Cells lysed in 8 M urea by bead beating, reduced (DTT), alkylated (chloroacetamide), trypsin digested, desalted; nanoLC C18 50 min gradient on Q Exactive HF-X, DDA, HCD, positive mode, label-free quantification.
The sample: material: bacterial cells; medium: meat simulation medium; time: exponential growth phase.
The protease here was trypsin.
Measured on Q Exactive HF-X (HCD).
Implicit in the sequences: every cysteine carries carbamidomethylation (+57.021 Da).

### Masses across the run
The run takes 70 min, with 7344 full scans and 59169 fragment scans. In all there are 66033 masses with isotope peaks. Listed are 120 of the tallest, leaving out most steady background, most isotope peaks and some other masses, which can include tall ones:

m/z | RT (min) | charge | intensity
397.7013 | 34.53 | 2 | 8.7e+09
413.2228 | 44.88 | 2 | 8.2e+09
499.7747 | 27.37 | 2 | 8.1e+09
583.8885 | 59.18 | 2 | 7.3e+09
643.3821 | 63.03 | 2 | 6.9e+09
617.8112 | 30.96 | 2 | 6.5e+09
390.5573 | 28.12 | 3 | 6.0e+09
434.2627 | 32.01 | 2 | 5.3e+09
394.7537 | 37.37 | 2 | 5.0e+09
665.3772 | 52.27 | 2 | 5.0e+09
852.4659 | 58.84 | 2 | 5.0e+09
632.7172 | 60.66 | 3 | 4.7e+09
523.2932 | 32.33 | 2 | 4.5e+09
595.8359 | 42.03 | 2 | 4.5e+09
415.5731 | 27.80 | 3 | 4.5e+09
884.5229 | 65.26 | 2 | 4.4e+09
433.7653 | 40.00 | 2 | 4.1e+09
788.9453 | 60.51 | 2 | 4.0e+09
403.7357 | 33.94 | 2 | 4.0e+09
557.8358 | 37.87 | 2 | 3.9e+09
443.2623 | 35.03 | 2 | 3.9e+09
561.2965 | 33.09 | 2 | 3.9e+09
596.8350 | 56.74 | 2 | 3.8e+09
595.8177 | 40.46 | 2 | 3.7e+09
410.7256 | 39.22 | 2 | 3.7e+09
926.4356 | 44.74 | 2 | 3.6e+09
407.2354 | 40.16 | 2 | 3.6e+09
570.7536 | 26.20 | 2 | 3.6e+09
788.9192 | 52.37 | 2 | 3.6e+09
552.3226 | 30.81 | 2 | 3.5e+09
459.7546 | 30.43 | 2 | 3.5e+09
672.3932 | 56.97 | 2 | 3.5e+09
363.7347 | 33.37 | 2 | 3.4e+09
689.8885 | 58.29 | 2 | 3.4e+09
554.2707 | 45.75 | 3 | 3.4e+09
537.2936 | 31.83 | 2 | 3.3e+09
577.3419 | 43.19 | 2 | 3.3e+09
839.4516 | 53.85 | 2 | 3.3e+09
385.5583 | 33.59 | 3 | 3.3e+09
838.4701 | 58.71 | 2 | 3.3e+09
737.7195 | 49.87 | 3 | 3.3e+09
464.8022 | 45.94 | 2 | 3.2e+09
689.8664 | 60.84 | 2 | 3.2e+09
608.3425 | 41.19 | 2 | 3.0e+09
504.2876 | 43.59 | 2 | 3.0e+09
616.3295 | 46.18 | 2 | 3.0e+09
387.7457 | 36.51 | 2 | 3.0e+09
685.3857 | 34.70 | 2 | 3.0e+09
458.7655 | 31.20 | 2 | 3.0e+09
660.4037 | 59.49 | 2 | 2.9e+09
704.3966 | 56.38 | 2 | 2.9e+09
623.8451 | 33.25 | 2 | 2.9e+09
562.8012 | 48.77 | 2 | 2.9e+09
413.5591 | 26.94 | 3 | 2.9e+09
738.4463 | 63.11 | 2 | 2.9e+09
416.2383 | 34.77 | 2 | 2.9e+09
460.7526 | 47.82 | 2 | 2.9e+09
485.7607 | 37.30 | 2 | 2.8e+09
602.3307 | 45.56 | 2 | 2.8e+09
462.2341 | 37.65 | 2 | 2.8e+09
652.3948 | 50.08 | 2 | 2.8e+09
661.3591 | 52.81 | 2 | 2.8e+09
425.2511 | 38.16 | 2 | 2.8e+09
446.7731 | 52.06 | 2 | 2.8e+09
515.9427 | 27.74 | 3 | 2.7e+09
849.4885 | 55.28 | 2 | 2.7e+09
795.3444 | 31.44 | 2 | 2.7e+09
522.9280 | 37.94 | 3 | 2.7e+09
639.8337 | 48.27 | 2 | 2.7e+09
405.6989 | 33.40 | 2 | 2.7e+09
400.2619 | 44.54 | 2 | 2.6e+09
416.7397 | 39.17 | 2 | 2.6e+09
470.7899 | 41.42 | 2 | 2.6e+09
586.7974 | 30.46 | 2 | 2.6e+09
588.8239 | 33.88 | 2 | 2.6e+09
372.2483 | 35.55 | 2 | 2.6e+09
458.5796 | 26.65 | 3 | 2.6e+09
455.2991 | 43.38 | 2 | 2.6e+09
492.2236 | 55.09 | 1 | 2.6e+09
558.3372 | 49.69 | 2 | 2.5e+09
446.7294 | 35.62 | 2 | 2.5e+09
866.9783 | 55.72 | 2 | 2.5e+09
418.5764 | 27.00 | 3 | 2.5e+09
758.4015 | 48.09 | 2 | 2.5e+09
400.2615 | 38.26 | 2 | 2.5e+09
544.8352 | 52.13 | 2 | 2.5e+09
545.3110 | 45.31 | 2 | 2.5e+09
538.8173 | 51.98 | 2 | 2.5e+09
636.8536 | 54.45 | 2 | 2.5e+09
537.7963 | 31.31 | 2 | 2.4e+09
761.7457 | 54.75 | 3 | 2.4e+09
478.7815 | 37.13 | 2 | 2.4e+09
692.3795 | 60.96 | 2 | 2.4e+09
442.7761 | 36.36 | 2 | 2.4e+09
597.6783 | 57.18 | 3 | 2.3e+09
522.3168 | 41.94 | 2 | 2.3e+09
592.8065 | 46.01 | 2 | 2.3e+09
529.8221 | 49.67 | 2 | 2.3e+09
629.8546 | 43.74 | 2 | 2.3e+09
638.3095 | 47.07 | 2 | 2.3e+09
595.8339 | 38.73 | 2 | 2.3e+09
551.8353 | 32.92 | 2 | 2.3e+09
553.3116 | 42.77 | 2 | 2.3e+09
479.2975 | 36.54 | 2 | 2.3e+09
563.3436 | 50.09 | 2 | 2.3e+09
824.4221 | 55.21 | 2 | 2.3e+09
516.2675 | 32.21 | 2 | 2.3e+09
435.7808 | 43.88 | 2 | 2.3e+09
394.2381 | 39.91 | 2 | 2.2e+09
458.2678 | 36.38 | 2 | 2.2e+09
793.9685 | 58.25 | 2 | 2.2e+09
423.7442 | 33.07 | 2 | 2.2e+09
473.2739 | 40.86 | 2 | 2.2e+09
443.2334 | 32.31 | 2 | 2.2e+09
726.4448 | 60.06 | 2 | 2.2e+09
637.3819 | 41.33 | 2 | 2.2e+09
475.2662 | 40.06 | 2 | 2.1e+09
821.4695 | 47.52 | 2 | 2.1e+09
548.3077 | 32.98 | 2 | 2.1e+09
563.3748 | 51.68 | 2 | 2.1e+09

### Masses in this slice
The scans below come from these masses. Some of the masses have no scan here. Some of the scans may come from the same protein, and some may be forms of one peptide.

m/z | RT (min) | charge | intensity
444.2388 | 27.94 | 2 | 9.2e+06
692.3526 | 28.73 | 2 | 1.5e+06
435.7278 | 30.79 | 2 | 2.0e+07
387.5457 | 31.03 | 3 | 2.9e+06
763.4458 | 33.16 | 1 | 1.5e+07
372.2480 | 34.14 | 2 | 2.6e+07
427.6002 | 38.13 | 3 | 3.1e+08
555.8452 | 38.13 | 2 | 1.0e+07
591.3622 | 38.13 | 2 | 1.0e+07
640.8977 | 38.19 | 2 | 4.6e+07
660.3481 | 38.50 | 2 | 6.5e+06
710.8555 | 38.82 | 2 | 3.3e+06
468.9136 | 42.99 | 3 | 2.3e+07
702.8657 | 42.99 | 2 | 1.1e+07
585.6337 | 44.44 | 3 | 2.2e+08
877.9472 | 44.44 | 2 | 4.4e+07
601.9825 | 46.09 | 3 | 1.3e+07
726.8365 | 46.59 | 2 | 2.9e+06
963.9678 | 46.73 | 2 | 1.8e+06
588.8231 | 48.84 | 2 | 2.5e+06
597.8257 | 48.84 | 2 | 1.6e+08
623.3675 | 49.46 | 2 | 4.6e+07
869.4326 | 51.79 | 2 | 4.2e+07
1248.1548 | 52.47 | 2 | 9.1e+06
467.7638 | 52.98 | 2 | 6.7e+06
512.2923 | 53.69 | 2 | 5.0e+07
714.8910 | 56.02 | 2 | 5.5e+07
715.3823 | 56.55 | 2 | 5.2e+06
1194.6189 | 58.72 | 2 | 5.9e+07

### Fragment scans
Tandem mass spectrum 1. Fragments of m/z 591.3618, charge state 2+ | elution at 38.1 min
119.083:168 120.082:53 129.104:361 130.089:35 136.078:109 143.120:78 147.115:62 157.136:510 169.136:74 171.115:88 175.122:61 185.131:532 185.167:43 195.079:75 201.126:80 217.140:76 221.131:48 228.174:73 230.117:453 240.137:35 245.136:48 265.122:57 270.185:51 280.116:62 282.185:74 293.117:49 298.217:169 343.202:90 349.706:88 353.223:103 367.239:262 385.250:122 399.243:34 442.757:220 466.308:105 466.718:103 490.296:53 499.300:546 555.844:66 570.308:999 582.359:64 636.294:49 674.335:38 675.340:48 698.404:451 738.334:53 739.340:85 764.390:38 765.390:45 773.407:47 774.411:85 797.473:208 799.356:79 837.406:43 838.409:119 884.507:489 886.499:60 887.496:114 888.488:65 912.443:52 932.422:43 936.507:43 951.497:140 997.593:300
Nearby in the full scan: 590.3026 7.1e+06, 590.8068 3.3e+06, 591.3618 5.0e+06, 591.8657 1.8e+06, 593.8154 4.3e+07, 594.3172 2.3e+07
Peptide: AILSVKPGSGPR
Reliability: 99%
Other possibilities: n/a
Fragment annotation: y(1) (175.122); y(6) (570.308); y(7) (698.404); y(7)^2 (349.706); y(8) (797.473); y(8)^2 (399.243); y(9) (884.507); y(9)^2 (442.757); y(10) (997.593); y(10)^2 (499.300); y(11)^2 (555.844); b(2) (185.131); b(3) (298.217); b(4) (385.250); y(10)-H2O^2 (490.296); b(4)-H2O (367.239); b(5)-H2O (466.308); a(2) (157.136); precursor-H2O^2 (582.359); internal LS (201.126); internal VK (228.174)

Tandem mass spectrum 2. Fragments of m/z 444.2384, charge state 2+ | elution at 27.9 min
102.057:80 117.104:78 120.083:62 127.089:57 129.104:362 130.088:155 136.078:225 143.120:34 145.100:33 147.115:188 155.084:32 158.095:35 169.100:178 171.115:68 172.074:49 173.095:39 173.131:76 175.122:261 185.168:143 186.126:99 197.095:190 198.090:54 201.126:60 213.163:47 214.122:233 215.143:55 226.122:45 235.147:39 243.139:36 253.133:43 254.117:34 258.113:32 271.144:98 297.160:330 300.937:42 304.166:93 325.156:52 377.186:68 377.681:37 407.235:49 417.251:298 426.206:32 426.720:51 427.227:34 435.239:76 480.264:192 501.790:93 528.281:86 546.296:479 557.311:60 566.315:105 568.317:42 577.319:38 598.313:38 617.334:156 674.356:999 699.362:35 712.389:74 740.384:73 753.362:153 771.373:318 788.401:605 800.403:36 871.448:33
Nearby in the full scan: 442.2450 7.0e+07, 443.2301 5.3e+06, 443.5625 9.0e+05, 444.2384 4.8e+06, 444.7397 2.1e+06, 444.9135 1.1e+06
Peptide: VNGAELER
Reliability: 99%
Other possibilities: n/a
Fragment annotation: y(1) (175.122); y(2) (304.166); y(3) (417.251); y(4) (546.296); y(5) (617.334); y(6) (674.356); y(7) (788.401); b(2) (214.122); b(3) (271.144); y(1)-NH3 (158.095); y(4)-H2O (528.281); y(7)-NH3 (771.373); b(2)-NH3 (197.095); b(3)-H2O (253.133); b(3)-NH3 (254.117); b(4)-NH3 (325.156); a(2) (186.126); precursor-H2O^2 (435.239); internal NG (172.074); internal EL-CO (215.143); internal EL (243.139); internal GAE (258.113); immonium E (102.057)

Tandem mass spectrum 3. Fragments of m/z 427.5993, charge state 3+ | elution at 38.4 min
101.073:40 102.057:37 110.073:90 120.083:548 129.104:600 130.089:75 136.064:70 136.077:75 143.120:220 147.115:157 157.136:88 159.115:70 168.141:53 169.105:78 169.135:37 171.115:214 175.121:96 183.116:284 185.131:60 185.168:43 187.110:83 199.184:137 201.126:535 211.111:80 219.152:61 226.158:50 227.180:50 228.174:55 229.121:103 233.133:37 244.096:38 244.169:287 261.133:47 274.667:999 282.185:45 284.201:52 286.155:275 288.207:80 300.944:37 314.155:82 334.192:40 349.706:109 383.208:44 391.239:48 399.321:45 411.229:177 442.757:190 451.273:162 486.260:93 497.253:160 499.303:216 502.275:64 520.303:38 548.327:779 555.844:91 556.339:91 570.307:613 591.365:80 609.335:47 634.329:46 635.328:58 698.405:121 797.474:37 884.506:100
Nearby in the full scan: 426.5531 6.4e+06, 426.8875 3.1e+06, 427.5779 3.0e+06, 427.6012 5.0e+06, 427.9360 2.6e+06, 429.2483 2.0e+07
Compared with scan 1, this peptide measures about 99.07 Da heavier. The two peak together, so the shorter may have broken off the longer in the ion source. Shared peaks include that scan's y(6), y(7), y(7)^2, y(8), y(9), y(9)^2, y(10)^2 and y(11)^2. Shifted by that mass: that scan's b(2) to 284.201 (b(3) here).
Peptide: VAILSVKPGSGPR
Reliability: 99%
Other possibilities: n/a
Fragment annotation: y(1) (175.121); y(6) (570.307); y(7) (698.405); y(7)^2 (349.706); y(8) (797.474); y(9) (884.506); y(9)^2 (442.757); y(10)^2 (499.303); y(11)^2 (555.844); y(12)^2 (591.365); b(2) (171.115); b(3) (284.201); a(2) (143.120)
Probably co-isolated: REPNFDQFPK/3 at m/z 426.55, with y(1) (147.115); y(2) (244.169); b(2) (286.155); b(3) (383.208); y(3) (391.239); b(4) (497.253); y(5) (634.329)

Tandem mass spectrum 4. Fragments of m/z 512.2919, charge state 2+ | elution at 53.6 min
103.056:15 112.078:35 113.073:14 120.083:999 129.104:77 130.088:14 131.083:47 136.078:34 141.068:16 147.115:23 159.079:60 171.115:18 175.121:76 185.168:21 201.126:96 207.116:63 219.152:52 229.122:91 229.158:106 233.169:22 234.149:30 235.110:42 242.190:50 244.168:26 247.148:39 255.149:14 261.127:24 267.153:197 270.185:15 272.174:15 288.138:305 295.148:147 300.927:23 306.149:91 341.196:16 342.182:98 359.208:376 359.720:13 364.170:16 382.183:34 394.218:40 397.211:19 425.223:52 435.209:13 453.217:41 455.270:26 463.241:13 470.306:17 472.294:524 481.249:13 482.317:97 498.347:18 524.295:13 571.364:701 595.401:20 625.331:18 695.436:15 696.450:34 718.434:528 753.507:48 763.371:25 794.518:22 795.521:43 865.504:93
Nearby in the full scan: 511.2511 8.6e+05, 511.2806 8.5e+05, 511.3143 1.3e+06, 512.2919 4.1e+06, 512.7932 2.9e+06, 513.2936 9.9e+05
Peptide: ASFFVLPSR
Reliability: 99%
Other possibilities: n/a
Fragment annotation: y(1) (175.121); y(3) (359.208); y(4) (472.294); y(5) (571.364); y(6) (718.434); y(6)^2 (359.720); y(7) (865.504); b(2) (159.079); b(3) (306.149); b(4) (453.217); y(3)-H2O (341.196); y(3)-NH3 (342.182); y(4)-NH3 (455.270); b(2)-H2O (141.068); b(3)-H2O (288.138); b(4)-H2O (435.209); a(2) (131.083); a(4) (425.223); internal SF-CO (207.116); internal FV-CO (219.152); internal SF (235.110); internal FV (247.148); internal FF-CO (267.153); internal FF (295.148); internal SFF-H2O (364.170); internal SFF (382.183); internal FFV (394.218); internal SFFV (481.249); immonium F (120.083)

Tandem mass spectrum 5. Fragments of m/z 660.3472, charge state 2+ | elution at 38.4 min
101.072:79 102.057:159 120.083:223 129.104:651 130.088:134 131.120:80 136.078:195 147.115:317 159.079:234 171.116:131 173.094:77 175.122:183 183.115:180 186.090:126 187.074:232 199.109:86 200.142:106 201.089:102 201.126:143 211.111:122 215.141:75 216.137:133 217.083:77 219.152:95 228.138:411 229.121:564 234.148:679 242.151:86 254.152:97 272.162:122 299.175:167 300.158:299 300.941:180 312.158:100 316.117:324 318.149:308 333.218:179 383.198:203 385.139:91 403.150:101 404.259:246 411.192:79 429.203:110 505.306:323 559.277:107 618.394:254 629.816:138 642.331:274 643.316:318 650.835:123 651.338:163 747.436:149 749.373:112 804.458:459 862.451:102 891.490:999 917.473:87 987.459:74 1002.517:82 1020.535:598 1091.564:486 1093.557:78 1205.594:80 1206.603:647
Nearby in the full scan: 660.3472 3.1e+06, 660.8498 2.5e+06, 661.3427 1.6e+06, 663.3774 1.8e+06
Peptide: IN(deam)AESGELTAVSK
Reliability: 98%
Other possibilities: n/a
Fragment annotation: y(1) (147.115); y(2) (234.148); y(3) (333.218); y(4) (404.259); y(5) (505.306); y(6) (618.394); y(7) (747.436); y(8) (804.458); y(9) (891.490); y(10) (1020.535); y(11) (1091.564); y(12) (1206.603); b(2) (229.121); b(3) (300.158); b(4) (429.203); y(1)-H2O (129.104); y(1)-NH3 (130.088); y(2)-H2O (216.137); y(10)-H2O (1002.517); b(2)-H2O (211.111); b(4)-H2O (411.192); a(2) (201.126); a(3) (272.162); precursor-H2O^2 (651.338); internal N(deam)A-CO (159.079); internal AV (171.116); internal TA (173.094); internal N(deam)A (187.074); internal AE (201.089); internal LT (215.141); internal ES (217.083); internal N(deam)AE (316.117); internal N(deam)AES (403.150); immonium E (102.057)

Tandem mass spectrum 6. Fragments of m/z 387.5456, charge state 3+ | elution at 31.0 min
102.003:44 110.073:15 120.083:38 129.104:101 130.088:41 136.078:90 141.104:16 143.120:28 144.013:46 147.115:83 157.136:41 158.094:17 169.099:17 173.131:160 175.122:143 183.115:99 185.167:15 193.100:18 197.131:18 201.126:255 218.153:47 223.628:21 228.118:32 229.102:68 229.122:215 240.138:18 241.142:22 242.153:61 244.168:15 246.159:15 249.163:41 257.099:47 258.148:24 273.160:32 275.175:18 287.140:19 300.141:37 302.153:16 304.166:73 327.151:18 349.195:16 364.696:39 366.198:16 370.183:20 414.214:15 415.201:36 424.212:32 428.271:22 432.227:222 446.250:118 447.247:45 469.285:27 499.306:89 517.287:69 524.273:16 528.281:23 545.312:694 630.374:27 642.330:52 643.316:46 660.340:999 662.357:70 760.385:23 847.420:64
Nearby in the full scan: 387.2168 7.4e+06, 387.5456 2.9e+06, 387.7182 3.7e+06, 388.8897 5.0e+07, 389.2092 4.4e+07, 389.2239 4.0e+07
Peptide: ISLSNAQHYK
Reliability: 99%
Other possibilities: n/a
Fragment annotation: y(1) (147.115); y(6) (760.385); y(7) (847.420); y(7)^2 (424.212); y(9)^2 (524.273); b(2) (201.126); y(1)-H2O (129.104); y(1)-NH3 (130.088); b(2)-H2O (183.115); a(2) (173.131); immonium H (110.073); immonium Y (136.078)

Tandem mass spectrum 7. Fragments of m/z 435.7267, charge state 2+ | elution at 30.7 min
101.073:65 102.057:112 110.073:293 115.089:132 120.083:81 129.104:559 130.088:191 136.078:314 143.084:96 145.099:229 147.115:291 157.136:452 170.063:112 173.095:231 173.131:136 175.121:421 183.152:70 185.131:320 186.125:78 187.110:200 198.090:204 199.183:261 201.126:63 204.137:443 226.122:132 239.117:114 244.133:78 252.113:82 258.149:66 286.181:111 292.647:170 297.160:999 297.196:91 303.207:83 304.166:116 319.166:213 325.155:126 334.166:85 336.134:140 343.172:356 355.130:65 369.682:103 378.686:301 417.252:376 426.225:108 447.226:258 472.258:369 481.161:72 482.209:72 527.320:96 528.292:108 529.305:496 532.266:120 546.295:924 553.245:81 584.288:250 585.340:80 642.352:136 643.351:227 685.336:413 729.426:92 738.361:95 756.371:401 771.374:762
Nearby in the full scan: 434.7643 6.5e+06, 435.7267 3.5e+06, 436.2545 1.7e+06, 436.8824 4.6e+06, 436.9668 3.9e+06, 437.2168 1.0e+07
Compared with scan 2, this peptide measures about 17.02 Da lighter. Recurring here: that scan's y(1), y(2), y(3) and y(4). Moved by the same mass: scan 2's y(7) to 771.374.
Peptide: VN(-nh3)GAELER
Reliability: 70%
Other possibilities: n/a
Fragment annotation: y(1) (175.121); y(2) (304.166); y(3) (417.252); y(4) (546.295); y(7) (771.374); b(4) (325.155); a(3) (226.122); a(4) (297.160); immonium E (102.057)

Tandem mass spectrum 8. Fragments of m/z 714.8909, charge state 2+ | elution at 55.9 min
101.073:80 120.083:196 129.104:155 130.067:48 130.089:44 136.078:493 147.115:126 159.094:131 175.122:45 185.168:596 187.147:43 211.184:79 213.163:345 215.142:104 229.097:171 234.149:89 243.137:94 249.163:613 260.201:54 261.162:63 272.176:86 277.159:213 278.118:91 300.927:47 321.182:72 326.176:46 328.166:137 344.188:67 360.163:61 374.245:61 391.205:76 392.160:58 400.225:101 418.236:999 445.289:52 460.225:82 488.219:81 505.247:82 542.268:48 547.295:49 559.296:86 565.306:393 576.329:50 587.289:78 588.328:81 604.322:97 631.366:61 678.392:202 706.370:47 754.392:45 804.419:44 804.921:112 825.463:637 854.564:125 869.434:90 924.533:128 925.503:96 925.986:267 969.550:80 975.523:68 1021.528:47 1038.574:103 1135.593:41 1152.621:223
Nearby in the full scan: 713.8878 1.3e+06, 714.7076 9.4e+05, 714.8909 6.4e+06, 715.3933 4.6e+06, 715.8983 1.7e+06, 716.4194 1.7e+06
Peptide: LYNNVFLFPSSK
Reliability: 99%
Other possibilities: n/a
Fragment annotation: y(1) (147.115); y(2) (234.149); y(3) (321.182); y(4) (418.236); y(5) (565.306); y(6) (678.392); y(7) (825.463); y(8) (924.533); y(9) (1038.574); y(10) (1152.621); b(2) (277.159); b(3) (391.205); b(4) (505.247); b(5) (604.322); y(1)-H2O (129.104); y(1)-NH3 (130.089); y(4)-H2O (400.225); y(5)-H2O (547.295); y(10)-NH3 (1135.593); b(4)-NH3 (488.219); b(5)-NH3 (587.289); a(2) (249.163); precursor-NH3^2 (706.370); internal NN (229.097); internal FL (261.162); internal YN (278.118); internal NNV (328.166); internal YNN (392.160); immonium F (120.083); immonium Y (136.078)

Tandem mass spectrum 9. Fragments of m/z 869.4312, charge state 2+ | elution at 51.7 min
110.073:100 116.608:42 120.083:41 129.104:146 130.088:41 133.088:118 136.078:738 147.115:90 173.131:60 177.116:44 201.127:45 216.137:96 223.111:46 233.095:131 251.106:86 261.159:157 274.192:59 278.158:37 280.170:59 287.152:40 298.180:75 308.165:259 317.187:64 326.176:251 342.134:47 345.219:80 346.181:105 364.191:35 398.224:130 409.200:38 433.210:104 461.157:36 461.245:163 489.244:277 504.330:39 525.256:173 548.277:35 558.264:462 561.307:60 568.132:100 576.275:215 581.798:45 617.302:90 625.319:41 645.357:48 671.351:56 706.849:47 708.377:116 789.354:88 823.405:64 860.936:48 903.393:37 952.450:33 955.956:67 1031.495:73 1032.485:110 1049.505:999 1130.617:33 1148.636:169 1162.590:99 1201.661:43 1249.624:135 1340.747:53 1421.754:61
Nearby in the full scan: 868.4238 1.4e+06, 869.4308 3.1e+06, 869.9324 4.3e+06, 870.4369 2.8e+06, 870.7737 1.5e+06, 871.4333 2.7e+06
Peptide: (pyro)-QTIYSLPEDFKGDNK
Reliability: 99%
Other possibilities: n/a
Fragment annotation: y(1) (147.115); y(2) (261.159); y(4) (433.210); y(5) (561.307); y(6) (708.377); y(7) (823.405); y(8) (952.450); y(9) (1049.505); y(9)^2 (525.256); y(10) (1162.590); y(10)^2 (581.798); y(11) (1249.624); y(11)^2 (625.319); y(12)^2 (706.849); b(3) (326.176); b(4) (489.244); b(5) (576.275); y(1)-H2O (129.104); y(1)-NH3 (130.088); y(9)-H2O (1031.495); y(9)-NH3 (1032.485); b(3)-H2O (308.165); b(5)-H2O (558.264); b(6)-H2O (671.351); a(3) (298.180); a(4) (461.245); a(5) (548.277); internal SL-CO (173.131); internal SL (201.127); internal YS-CO (223.111); internal YS-H2O (233.095); internal YS (251.106); internal PED (342.134); internal IYS-H2O (346.181); internal IYS (364.191); internal PEDFK (617.302); immonium F (120.083); immonium Y (136.078)

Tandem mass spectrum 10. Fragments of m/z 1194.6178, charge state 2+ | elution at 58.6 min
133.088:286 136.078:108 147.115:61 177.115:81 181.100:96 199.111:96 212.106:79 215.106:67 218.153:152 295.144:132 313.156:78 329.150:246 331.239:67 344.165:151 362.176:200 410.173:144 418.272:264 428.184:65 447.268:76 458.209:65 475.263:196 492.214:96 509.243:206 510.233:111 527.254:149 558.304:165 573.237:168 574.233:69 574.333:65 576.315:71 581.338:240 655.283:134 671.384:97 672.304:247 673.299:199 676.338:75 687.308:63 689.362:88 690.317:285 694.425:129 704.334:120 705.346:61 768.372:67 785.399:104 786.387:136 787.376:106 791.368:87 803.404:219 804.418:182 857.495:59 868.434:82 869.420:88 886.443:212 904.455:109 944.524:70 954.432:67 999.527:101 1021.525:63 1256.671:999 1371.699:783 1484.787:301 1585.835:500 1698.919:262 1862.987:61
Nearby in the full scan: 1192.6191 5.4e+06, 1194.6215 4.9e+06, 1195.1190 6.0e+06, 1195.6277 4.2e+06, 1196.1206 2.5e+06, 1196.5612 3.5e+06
Peptide: VDNPTYLTIDPTNSYLYSIAK
Reliability: 99%
Other possibilities: n/a
Fragment annotation: y(1) (147.115); y(2) (218.153); y(3) (331.239); y(4) (418.272); y(5) (581.338); y(6) (694.425); y(7) (857.495); y(8) (944.524); y(11) (1256.671); y(12) (1371.699); y(13) (1484.787); y(14) (1585.835); y(15) (1698.919); b(2) (215.106); b(3) (329.150); b(5) (527.254); b(6) (690.317); b(7) (803.404); b(8) (904.455); b(5)-H2O (509.243); b(6)-H2O (672.304); b(6)-NH3 (673.299); b(7)-H2O (785.399); b(8)-H2O (886.443); b(9)-H2O (999.527); internal PT-H2O (181.100); internal PT (199.111); internal NP (212.106); internal NPT-H2O (295.144); internal NPT (313.156); internal PTY-H2O (344.165); internal PTY (362.176); internal DNPT (428.184); internal PTYL (475.263); internal PTYLT (576.315); internal PTNSYL (676.338); immonium Y (136.078)

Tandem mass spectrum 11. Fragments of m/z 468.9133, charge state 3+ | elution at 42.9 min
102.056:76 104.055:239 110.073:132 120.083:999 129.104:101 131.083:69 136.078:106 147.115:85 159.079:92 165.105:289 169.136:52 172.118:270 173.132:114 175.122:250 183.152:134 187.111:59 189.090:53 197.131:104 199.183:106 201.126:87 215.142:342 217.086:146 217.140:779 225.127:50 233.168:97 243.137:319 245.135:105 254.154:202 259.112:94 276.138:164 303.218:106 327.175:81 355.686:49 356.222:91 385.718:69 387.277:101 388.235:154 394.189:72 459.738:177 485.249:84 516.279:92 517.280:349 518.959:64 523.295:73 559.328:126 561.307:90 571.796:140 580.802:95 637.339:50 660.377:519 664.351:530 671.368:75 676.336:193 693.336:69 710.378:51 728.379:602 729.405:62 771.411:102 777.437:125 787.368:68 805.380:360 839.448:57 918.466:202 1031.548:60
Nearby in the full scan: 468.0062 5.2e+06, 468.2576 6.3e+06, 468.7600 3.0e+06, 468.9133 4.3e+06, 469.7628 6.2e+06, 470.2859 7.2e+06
Peptide: MIELIEDEEKR
Reliability: 99%
Other possibilities: n/a
Fragment annotation: y(1) (175.122); y(2) (303.218); y(4) (561.307); y(5) (676.336); y(6) (805.380); y(7) (918.466); y(7)^2 (459.738); y(8) (1031.548); y(8)^2 (516.279); y(9)^2 (580.802); y(10)^2 (637.339); b(2) (245.135); y(6)-H2O (787.368); y(6)-H2O^2 (394.189); y(9)-H2O^2 (571.796); a(2) (217.140); internal IEL (356.222); immonium E (102.056); immonium M (104.055)

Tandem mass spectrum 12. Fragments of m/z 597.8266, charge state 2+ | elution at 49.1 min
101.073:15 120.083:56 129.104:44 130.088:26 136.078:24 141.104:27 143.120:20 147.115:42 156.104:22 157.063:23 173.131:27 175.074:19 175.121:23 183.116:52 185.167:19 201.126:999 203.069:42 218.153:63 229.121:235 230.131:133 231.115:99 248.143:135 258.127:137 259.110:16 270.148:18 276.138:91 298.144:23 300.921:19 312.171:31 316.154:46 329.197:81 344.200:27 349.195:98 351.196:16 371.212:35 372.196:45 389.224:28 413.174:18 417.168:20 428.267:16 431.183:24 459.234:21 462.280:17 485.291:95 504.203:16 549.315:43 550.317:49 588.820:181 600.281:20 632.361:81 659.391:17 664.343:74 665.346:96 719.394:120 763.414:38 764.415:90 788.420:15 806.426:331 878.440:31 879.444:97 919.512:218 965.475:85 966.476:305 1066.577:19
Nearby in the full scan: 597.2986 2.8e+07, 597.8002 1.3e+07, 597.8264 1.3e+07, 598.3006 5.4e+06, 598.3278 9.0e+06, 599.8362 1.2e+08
Peptide: QFISSFGVGPR
Reliability: 99%
Other possibilities: n/a
Fragment annotation: y(1) (175.121); y(3) (329.197); y(4) (428.267); y(5) (485.291); y(6) (632.361); y(7) (719.394); y(8) (806.426); y(9) (919.512); y(10) (1066.577); b(2) (276.138); b(3) (389.224); y(3)-NH3 (312.171); y(7)-H2O^2 (351.196); y(8)-H2O (788.420); b(2)-H2O (258.127); b(2)-NH3 (259.110); b(3)-H2O (371.212); b(3)-NH3 (372.196); b(4)-NH3 (459.234); a(1) (101.073); a(2) (248.143); precursor-H2O^2 (588.820); immonium F (120.083)
Probably co-isolated: DLSDVDSIMAK/2 at m/z 597.30, with y(1) (147.115); y(2) (218.153); b(2) (229.121); b(3) (316.154); y(3) (349.195); b(4) (431.183); y(4) (462.280); y(5) (549.315); y(6) (664.343); y(7) (763.414); y(8) (878.440); y(9) (965.475)

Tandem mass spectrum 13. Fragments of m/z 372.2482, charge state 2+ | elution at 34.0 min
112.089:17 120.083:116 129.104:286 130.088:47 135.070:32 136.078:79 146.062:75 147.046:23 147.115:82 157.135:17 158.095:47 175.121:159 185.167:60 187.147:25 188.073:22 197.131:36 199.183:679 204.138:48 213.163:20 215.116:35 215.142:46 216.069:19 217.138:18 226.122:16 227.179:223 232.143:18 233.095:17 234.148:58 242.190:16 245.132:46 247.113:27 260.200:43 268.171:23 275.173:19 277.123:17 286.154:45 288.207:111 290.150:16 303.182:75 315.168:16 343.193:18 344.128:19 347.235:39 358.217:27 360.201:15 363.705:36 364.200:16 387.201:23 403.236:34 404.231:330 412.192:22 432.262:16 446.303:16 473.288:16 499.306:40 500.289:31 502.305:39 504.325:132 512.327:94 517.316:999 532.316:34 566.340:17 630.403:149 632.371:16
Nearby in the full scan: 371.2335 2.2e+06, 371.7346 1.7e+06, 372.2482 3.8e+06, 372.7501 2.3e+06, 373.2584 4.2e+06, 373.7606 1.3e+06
Peptide: IIITAGR
Reliability: 99%
Other possibilities: n/a
Fragment annotation: y(1) (175.121); y(2) (232.143); y(3) (303.182); y(4) (404.231); y(5) (517.316); y(6) (630.403); b(2) (227.179); y(1)-NH3 (158.095); y(2)-NH3 (215.116); y(3)-NH3 (286.154); y(4)-NH3 (387.201); y(5)-H2O (499.306); y(5)-NH3 (500.289); a(2) (199.183); internal IT-CO (187.147); internal IT-H2O (197.131); internal IT (215.142); immonium R-NH3 (112.089)

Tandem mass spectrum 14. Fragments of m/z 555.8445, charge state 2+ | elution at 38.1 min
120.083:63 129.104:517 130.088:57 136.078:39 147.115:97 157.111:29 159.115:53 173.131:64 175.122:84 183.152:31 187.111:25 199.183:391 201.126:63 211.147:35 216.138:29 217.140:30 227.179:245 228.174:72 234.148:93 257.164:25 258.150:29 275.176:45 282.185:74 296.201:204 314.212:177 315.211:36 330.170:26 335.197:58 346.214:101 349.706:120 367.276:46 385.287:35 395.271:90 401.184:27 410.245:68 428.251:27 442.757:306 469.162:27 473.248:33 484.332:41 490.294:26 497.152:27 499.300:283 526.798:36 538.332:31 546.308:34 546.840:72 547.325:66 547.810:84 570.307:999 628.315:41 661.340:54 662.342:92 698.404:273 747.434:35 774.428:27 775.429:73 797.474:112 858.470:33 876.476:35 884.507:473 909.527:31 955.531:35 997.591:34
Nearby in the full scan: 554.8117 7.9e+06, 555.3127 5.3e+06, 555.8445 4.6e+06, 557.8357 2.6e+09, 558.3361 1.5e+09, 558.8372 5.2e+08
Relative to scan 1, the neutral mass is about 71.03 Da lighter. The two peak together, so the shorter may have broken off the longer in the ion source. The peaks in common include scan 1's y(6), y(7), y(7)^2, y(8), y(9), y(9)^2, y(10) and y(10)^2. Moved by the same mass: that scan's b(3) to 227.179 (b(2) here), b(4) to 314.212 (b(3) here).
Peptide: ILSVKPGSGPR
Reliability: 99%
Other possibilities: n/a
Fragment annotation: y(1) (175.122); y(6) (570.307); y(7) (698.404); y(7)^2 (349.706); y(8) (797.474); y(9) (884.507); y(9)^2 (442.757); y(10) (997.591); y(10)^2 (499.300); b(2) (227.179); b(3) (314.212); y(1)-H2O (157.111); y(10)-H2O^2 (490.294); b(3)-H2O (296.201); b(4)-H2O (395.271); a(2) (199.183); precursor-H2O^2 (546.840); precursor-NH3^2 (547.325); internal SV-CO (159.115); internal LS-CO (173.131); internal SV (187.111); internal LS (201.126); internal VK (228.174)

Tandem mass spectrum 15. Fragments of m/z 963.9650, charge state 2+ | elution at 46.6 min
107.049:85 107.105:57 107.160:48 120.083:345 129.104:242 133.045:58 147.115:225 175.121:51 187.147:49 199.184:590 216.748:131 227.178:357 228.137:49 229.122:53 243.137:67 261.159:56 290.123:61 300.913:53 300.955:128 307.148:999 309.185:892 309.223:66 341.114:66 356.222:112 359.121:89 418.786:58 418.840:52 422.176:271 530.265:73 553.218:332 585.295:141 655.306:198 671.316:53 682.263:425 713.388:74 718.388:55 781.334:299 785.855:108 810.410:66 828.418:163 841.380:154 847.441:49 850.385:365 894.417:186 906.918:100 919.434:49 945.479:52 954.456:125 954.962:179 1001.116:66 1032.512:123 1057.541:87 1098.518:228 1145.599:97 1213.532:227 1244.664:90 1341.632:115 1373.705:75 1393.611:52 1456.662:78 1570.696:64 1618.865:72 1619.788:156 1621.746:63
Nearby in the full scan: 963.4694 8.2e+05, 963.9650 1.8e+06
Peptide: LIENDKDGFIVEMDCK at M+1
Reliability: 99%
Other possibilities: n/a
Fragment annotation: y(1) (147.115); y(2) (307.148); y(3) (422.176); y(4) (553.218); y(5) (682.263); y(6) (781.334); y(7) (894.417); y(9) (1098.518); y(10) (1213.532); y(11) (1341.632); y(11)^2 (671.316); y(12) (1456.662); y(13) (1570.696); y(13)^2 (785.855); y(14)^2 (850.385); y(15)^2 (906.918); b(2) (227.178); b(3) (356.222); b(5) (585.295); b(6) (713.388); b(7) (828.418); b(9) (1032.512); b(10) (1145.599); b(11) (1244.664); b(12) (1373.705); b(14) (1619.788); y(1)-H2O (129.104); y(2)-NH3 (290.123); y(14)-H2O^2 (841.380); b(7)-H2O (810.410); a(2) (199.184); precursor-H2O^2 (954.456); precursor-NH3^2 (954.962); internal VE (229.122); internal IE (243.137); internal END-H2O (341.114); internal END (359.121); immonium F (120.083); immonium C(cam) (133.045)

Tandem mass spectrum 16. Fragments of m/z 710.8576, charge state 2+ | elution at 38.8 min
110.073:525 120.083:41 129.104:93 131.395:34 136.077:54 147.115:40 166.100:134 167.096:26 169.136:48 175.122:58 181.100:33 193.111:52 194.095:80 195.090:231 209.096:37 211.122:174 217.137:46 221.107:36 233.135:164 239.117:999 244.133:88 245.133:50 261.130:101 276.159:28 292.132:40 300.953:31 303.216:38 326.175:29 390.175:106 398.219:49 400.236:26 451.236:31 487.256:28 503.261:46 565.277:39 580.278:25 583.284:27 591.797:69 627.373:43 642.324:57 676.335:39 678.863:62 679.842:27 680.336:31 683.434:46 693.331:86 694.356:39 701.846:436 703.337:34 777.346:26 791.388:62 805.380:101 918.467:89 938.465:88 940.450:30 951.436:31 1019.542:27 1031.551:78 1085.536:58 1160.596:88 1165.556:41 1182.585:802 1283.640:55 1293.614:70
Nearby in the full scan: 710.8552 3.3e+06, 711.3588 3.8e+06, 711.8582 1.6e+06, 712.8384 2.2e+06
Compared with scan 11, the neutral mass is about 15.98 Da heavier. Recurring here: scan 11's y(1), y(2), y(5), y(6), y(7) and y(8).
Peptide: M(ox)IELIEDEEKR
Reliability: 90%
Other possibilities: n/a
Fragment annotation: y(1) (175.122); y(2) (303.216); y(5) (676.335); y(6) (805.380); y(7) (918.467); y(8) (1031.551); y(9) (1160.596); b(2) (261.130); b(3) (390.175); b(4) (503.261); b(3)-CH4SO (326.175); a(2) (233.135); precursor-CH4SO^2 (678.863)

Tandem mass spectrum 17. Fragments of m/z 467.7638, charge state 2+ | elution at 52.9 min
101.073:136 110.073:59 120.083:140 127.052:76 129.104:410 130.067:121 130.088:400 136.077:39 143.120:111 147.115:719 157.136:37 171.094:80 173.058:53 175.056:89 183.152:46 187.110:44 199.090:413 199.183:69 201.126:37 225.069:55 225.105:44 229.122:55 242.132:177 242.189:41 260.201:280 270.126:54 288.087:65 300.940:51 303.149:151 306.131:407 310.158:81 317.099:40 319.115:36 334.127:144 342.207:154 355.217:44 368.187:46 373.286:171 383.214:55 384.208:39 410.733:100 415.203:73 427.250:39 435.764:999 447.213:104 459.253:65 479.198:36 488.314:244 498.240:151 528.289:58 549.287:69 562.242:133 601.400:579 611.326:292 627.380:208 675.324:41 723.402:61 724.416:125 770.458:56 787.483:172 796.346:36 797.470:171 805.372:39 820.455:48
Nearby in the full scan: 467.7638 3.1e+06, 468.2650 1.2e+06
Peptide: M(ox)WIDIIK
Reliability: 99%
Other possibilities: n/a
Fragment annotation: y(1) (147.115); y(2) (260.201); y(3) (373.286); y(4) (488.314); y(5) (601.400); y(6) (787.483); b(2) (334.127); b(3) (447.213); b(4) (562.242); b(5) (675.324); y(1)-H2O (129.104); y(1)-NH3 (130.088); y(2)-H2O (242.189); y(6)-NH3 (770.458); b(2)-CH4SO (270.126); b(3)-CH4SO (383.214); b(4)-CH4SO (498.240); b(5)-CH4SO (611.326); b(6)-CH4SO (724.416); a(2) (306.131); precursor-CH4SO^2 (435.764); precursor-NH3^2 (459.253); internal IDI (342.207); internal WID (415.203); internal WIDI (528.289)

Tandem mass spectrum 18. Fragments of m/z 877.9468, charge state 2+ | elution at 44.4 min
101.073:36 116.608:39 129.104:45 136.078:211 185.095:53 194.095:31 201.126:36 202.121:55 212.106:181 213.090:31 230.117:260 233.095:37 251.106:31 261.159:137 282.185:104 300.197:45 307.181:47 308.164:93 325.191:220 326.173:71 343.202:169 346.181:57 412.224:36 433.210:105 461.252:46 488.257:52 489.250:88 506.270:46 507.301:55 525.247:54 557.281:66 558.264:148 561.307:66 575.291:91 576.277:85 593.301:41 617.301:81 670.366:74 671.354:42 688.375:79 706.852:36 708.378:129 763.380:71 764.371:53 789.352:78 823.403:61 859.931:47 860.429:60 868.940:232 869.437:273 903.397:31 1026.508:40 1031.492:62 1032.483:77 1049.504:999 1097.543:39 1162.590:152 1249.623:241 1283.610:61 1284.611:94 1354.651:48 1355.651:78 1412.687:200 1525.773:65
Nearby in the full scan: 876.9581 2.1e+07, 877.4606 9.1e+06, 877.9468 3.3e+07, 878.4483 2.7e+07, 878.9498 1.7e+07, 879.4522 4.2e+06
Against scan 9, this peptide measures about 17.03 Da heavier. Shared peaks include that scan's y(4), y(5), y(6), y(7), y(9), y(10), y(11) and y(12)^2. Shifted by that mass: that scan's b(3) to 343.202, b(4) to 506.270, b(5) to 593.301.
Peptide: QTIYSLPEDFKGDNK
Reliability: 99%
Other possibilities: n/a
Fragment annotation: y(2) (261.159); y(4) (433.210); y(5) (561.307); y(6) (708.378); y(7) (823.403); y(9) (1049.504); y(10) (1162.590); y(11) (1249.623); y(12) (1412.687); y(12)^2 (706.852); y(13) (1525.773); b(2) (230.117); b(3) (343.202); b(4) (506.270); b(5) (593.301); y(1)-H2O (129.104); y(9)-H2O (1031.492); y(9)-NH3 (1032.483); b(2)-H2O (212.106); b(2)-NH3 (213.090); b(3)-H2O (325.191); b(3)-NH3 (326.173); b(4)-H2O (488.257); b(5)-H2O (575.291); b(5)-NH3 (576.277); b(6)-H2O (688.375); a(1) (101.073); a(2) (202.121); precursor-H2O^2 (868.940); precursor-NH3^2 (869.437); internal SL (201.126); internal YS-H2O (233.095); internal YS (251.106); internal PEDFK (617.301); immonium Y (136.078)

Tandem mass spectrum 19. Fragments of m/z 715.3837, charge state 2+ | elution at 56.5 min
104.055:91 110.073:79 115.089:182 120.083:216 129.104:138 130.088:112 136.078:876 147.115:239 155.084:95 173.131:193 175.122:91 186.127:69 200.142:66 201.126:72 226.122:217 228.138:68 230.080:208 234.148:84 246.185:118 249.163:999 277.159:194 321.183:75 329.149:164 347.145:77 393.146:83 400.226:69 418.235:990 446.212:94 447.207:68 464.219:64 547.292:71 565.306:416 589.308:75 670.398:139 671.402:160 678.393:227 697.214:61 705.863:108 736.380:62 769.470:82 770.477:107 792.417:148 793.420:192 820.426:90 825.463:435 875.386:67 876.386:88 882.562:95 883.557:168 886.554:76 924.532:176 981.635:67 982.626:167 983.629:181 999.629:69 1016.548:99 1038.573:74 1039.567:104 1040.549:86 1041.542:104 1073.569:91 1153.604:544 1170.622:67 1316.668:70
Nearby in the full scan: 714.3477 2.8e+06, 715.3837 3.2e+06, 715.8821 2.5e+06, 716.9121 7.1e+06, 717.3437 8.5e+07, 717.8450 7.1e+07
Against scan 8, this peptide measures about 0.99 Da heavier. Recurring here: scan 8's y(2), y(3), y(4), y(5), y(6), y(7), y(8) and y(9). Moved by the same mass: that scan's y(10) to 1153.604.
Peptide: LYN(deam)NVFLFPSSK
Reliability: 65%
Other possibilities: LYNN(deam)VFLFPSSK (prob. 35%)
Fragment annotation, assuming the first: y(1) (147.115); y(2) (234.148); y(3) (321.183); y(4) (418.235); y(5) (565.306); y(6) (678.393); y(7) (825.463); y(8) (924.532); y(9) (1038.573); y(10) (1153.604); y(11) (1316.668); b(2) (277.159); y(1)-H2O (129.104); y(1)-NH3 (130.088); y(4)-H2O (400.226); y(5)-H2O (547.292); a(2) (249.163); internal N(deam)N (230.080); internal N(deam)NV (329.149); internal YN(deam)N (393.146); immonium F (120.083); immonium Y (136.078)

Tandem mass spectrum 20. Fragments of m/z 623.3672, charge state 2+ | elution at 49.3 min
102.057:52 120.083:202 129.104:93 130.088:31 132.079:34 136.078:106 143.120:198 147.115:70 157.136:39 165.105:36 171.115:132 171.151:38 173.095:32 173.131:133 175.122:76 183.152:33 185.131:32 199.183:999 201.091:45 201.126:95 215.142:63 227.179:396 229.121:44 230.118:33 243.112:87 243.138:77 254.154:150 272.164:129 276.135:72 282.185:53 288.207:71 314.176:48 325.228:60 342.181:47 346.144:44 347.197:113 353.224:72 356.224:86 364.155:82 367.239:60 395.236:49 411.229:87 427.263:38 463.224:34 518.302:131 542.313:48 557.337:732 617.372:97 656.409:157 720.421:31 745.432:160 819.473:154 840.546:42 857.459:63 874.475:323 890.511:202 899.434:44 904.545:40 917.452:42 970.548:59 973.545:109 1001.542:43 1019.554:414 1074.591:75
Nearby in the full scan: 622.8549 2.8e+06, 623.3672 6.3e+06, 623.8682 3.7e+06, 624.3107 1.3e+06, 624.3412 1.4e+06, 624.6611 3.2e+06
Peptide: LIEAYVPIAEK
Reliability: 99%
Other possibilities: n/a
Fragment annotation: y(1) (147.115); y(3) (347.197); y(5) (557.337); y(6) (656.409); y(7) (819.473); y(8) (890.511); y(9) (1019.554); b(2) (227.179); b(3) (356.224); b(4) (427.263); y(1)-H2O (129.104); y(1)-NH3 (130.088); y(9)-H2O (1001.542); a(2) (199.183); internal IA-CO (157.136); internal EA-CO (173.095); internal IA (185.131); internal EA (201.091); internal IE-CO (215.142); internal IE (243.138); internal PIA (282.185); internal IEA (314.176); internal EAY-H2O (346.144); internal EAY (364.155); internal PIAE (411.229); internal EAYV (463.224); immonium E (102.057); immonium Y (136.078)
Probably co-isolated: GLTVEQVTELR/2 at m/z 622.85, with b(2) (171.115); y(1) (175.122); b(3) (272.164); y(2) (288.207); y(4) (518.302); y(5) (617.372); y(6) (745.432); y(7) (874.475); y(8) (973.545); y(9) (1074.591)

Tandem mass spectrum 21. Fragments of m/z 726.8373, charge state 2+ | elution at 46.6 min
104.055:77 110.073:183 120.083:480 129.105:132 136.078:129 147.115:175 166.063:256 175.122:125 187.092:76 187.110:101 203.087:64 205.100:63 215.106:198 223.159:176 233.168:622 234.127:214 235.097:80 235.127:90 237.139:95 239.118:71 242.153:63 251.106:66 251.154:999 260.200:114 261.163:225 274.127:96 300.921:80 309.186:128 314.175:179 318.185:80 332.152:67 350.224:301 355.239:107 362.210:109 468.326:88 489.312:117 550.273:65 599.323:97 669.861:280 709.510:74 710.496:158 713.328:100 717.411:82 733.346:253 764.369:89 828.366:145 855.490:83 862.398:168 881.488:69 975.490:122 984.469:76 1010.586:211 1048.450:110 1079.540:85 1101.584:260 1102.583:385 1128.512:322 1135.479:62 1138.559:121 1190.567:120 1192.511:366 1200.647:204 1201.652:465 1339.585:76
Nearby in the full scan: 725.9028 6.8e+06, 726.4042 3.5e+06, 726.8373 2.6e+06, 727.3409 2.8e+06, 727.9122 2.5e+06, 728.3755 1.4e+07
Peptide: IFGSGYDYDLM(ox)R
Reliability: 99%
Other possibilities: n/a
Fragment annotation: y(1) (175.122); y(4) (550.273); y(5) (713.328); y(6) (828.366); y(8) (1048.450); y(9) (1135.479); y(10) (1192.511); y(11) (1339.585); b(2) (261.163); b(3) (318.185); y(6)-CH4SO (764.369); y(10)-CH4SO (1128.512); a(2) (233.168); immonium M (104.055); immonium F (120.083); immonium Y (136.078)

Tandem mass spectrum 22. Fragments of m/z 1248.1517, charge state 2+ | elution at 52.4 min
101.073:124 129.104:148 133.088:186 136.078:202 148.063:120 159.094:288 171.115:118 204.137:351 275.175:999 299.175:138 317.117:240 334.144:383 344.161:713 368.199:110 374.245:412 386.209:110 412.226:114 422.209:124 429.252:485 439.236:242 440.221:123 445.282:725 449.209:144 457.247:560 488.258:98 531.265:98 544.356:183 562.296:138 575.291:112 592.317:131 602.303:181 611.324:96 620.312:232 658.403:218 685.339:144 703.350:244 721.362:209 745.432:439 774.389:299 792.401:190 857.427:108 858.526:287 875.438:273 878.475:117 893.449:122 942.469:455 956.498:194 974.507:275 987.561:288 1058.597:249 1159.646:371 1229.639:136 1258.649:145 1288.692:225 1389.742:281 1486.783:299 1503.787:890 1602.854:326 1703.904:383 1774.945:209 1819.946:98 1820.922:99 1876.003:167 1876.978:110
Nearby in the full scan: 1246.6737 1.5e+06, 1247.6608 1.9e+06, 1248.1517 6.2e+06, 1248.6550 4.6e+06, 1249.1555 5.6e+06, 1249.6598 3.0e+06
Peptide: ASQGIYTATVNTETAELSNVAVAGK
Reliability: 99%
Other possibilities: n/a
Fragment annotation: y(2) (204.137); y(3) (275.175); y(4) (374.245); y(5) (445.282); y(6) (544.356); y(7) (658.403); y(8) (745.432); y(10) (987.561); y(11) (1058.597); y(12) (1159.646); y(13) (1288.692); y(14) (1389.742); y(15) (1503.787); y(16) (1602.854); y(17) (1703.904); y(18) (1774.945); y(19) (1876.003); b(4) (344.161); b(5) (457.247); b(6) (620.312); b(7) (721.362); b(8) (792.401); b(9) (893.449); y(1)-H2O (129.104); b(5)-H2O (439.236); b(5)-NH3 (440.221); b(6)-H2O (602.303); b(7)-H2O (703.350); b(8)-H2O (774.389); b(9)-H2O (875.438); b(10)-H2O (974.507); a(5) (429.252); a(6) (592.317); internal GI (171.115); internal QGI (299.175); internal SQGI (386.209); immonium Q (101.073); immonium Y (136.078)

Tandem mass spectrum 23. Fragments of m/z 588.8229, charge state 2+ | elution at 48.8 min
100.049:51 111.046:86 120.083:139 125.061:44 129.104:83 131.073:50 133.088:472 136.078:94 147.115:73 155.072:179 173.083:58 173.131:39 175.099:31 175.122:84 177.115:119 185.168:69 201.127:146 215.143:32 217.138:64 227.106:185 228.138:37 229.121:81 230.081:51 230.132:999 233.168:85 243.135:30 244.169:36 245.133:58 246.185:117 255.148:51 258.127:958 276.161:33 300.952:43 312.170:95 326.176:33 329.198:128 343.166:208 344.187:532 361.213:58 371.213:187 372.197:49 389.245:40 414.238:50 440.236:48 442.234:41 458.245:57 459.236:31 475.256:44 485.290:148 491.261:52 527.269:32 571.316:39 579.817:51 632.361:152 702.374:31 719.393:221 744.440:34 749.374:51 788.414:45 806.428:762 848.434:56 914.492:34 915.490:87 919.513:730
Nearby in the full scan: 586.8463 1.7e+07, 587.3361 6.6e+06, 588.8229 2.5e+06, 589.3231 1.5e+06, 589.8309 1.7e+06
Peptide: no peptide assigned

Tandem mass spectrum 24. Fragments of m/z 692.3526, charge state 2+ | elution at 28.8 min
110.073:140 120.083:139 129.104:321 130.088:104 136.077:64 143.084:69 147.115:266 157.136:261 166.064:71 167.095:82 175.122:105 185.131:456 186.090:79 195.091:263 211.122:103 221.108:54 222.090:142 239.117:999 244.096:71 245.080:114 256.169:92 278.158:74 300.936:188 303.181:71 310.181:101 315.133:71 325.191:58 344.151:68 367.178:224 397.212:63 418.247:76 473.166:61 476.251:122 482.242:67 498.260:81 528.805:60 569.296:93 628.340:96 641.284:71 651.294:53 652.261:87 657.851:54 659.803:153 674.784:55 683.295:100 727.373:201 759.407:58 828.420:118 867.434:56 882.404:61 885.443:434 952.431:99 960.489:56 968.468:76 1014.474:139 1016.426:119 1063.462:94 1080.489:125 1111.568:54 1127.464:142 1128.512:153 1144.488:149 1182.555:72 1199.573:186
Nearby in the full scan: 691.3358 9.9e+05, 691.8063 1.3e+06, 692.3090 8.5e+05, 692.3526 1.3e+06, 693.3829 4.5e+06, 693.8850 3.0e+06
Peptide: IAANEGTGTATSYK
Reliability: 99%
Other possibilities: n/a
Fragment annotation: y(1) (147.115); y(2) (310.181); y(3) (397.212); y(4) (498.260); y(5) (569.296); y(7) (727.373); y(8) (828.420); y(9) (885.443); y(10) (1014.474); y(11) (1128.512); y(12) (1199.573); b(2) (185.131); b(3) (256.169); y(1)-H2O (129.104); y(1)-NH3 (130.088); y(9)-H2O (867.434); y(12)-NH3 (1182.555); a(2) (157.136); internal ANE (315.133); immonium Y (136.077)

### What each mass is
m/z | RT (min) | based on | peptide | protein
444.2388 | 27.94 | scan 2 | VNGAELER | 6-phosphogluconolactonase (A0A1D2L2R4)
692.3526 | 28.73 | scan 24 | IAANEGTGTATSYK | 6-phosphogluconolactonase (A0A1D2L2R4)
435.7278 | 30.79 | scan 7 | VN(-nh3)GAELER (uncertain) | 6-phosphogluconolactonase (A0A1D2L2R4), if the peptide is right
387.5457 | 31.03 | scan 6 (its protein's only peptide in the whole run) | ISLSNAQHYK | Putative Crp/Fnr family transcriptional regulator (A0A2X0S940) (rests on one peptide)
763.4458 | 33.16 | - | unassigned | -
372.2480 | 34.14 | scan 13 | IIITAGR | Glycosyltransferase family 4 protein (A0A1D2KXV3)
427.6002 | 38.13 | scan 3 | VAILSVKPGSGPR | 6-phosphogluconolactonase (A0A1D2L2R4)
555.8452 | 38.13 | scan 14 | ILSVKPGSGPR | 6-phosphogluconolactonase (A0A1D2L2R4)
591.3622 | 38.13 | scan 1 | AILSVKPGSGPR | 6-phosphogluconolactonase (A0A1D2L2R4)
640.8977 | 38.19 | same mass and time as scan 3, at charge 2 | VAILSVKPGSGPR | 6-phosphogluconolactonase (A0A1D2L2R4)
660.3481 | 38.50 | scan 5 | IN(deam)AESGELTAVSK | 6-phosphogluconolactonase (A0A1D2L2R4)
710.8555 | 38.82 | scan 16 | M(ox)IELIEDEEKR | Glycosyltransferase family 4 protein (A0A1D2KXV3)
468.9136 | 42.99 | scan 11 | MIELIEDEEKR | Glycosyltransferase family 4 protein (A0A1D2KXV3)
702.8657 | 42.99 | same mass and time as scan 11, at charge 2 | MIELIEDEEKR | Glycosyltransferase family 4 protein (A0A1D2KXV3)
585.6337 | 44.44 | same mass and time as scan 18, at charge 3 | QTIYSLPEDFKGDNK | 6-phosphogluconolactonase (A0A1D2L2R4)
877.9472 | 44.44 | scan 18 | QTIYSLPEDFKGDNK | 6-phosphogluconolactonase (A0A1D2L2R4)
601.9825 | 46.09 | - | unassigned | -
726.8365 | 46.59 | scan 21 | IFGSGYDYDLM(ox)R | Glycosyltransferase family 4 protein (A0A1D2KXV3)
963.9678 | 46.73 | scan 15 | LIENDKDGFIVEMDCK at M+1 | Glycosyltransferase family 4 protein (A0A1D2KXV3)
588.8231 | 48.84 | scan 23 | unassigned | -
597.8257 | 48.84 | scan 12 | QFISSFGVGPR | 6-phosphogluconolactonase (A0A1D2L2R4)
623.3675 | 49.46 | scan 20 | LIEAYVPIAEK | Glycosyltransferase family 4 protein (A0A1D2KXV3)
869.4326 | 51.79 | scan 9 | (pyro)-QTIYSLPEDFKGDNK | 6-phosphogluconolactonase (A0A1D2L2R4)
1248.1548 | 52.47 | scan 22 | ASQGIYTATVNTETAELSNVAVAGK | 6-phosphogluconolactonase (A0A1D2L2R4)
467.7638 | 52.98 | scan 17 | M(ox)WIDIIK | Glycosyltransferase family 4 protein (A0A1D2KXV3)
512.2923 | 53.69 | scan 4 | ASFFVLPSR | Glycosyltransferase family 4 protein (A0A1D2KXV3)
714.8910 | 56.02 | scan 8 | LYNNVFLFPSSK | Glycosyltransferase family 4 protein (A0A1D2KXV3)
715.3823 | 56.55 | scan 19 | LYN(deam)NVFLFPSSK (site uncertain) | Glycosyltransferase family 4 protein (A0A1D2KXV3)
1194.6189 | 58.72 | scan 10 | VDNPTYLTIDPTNSYLYSIAK | 6-phosphogluconolactonase (A0A1D2L2R4)

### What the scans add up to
- Scans 1, 2, 3, 5, 9, 10, 12, 14, 18, 22 and 24: 10 peptides of 6-phosphogluconolactonase (CNY62_03830, A0A1D2L2R4). These scans cover residues 15-60, 175-195, 232-246, 284-294 and 306-332 of its 349 residues. Scan 7 may belong here too.
- Scans 4, 8, 11, 13, 15, 16, 17, 19, 20 and 21: 8 peptides of Glycosyltransferase family 4 protein (CNY62_02900, A0A1D2KXV3). These scans cover residues 209-215, 225-235, 243-254, 262-273, 282-290, 319-334, 341-351 and 373-379 of its 383 residues.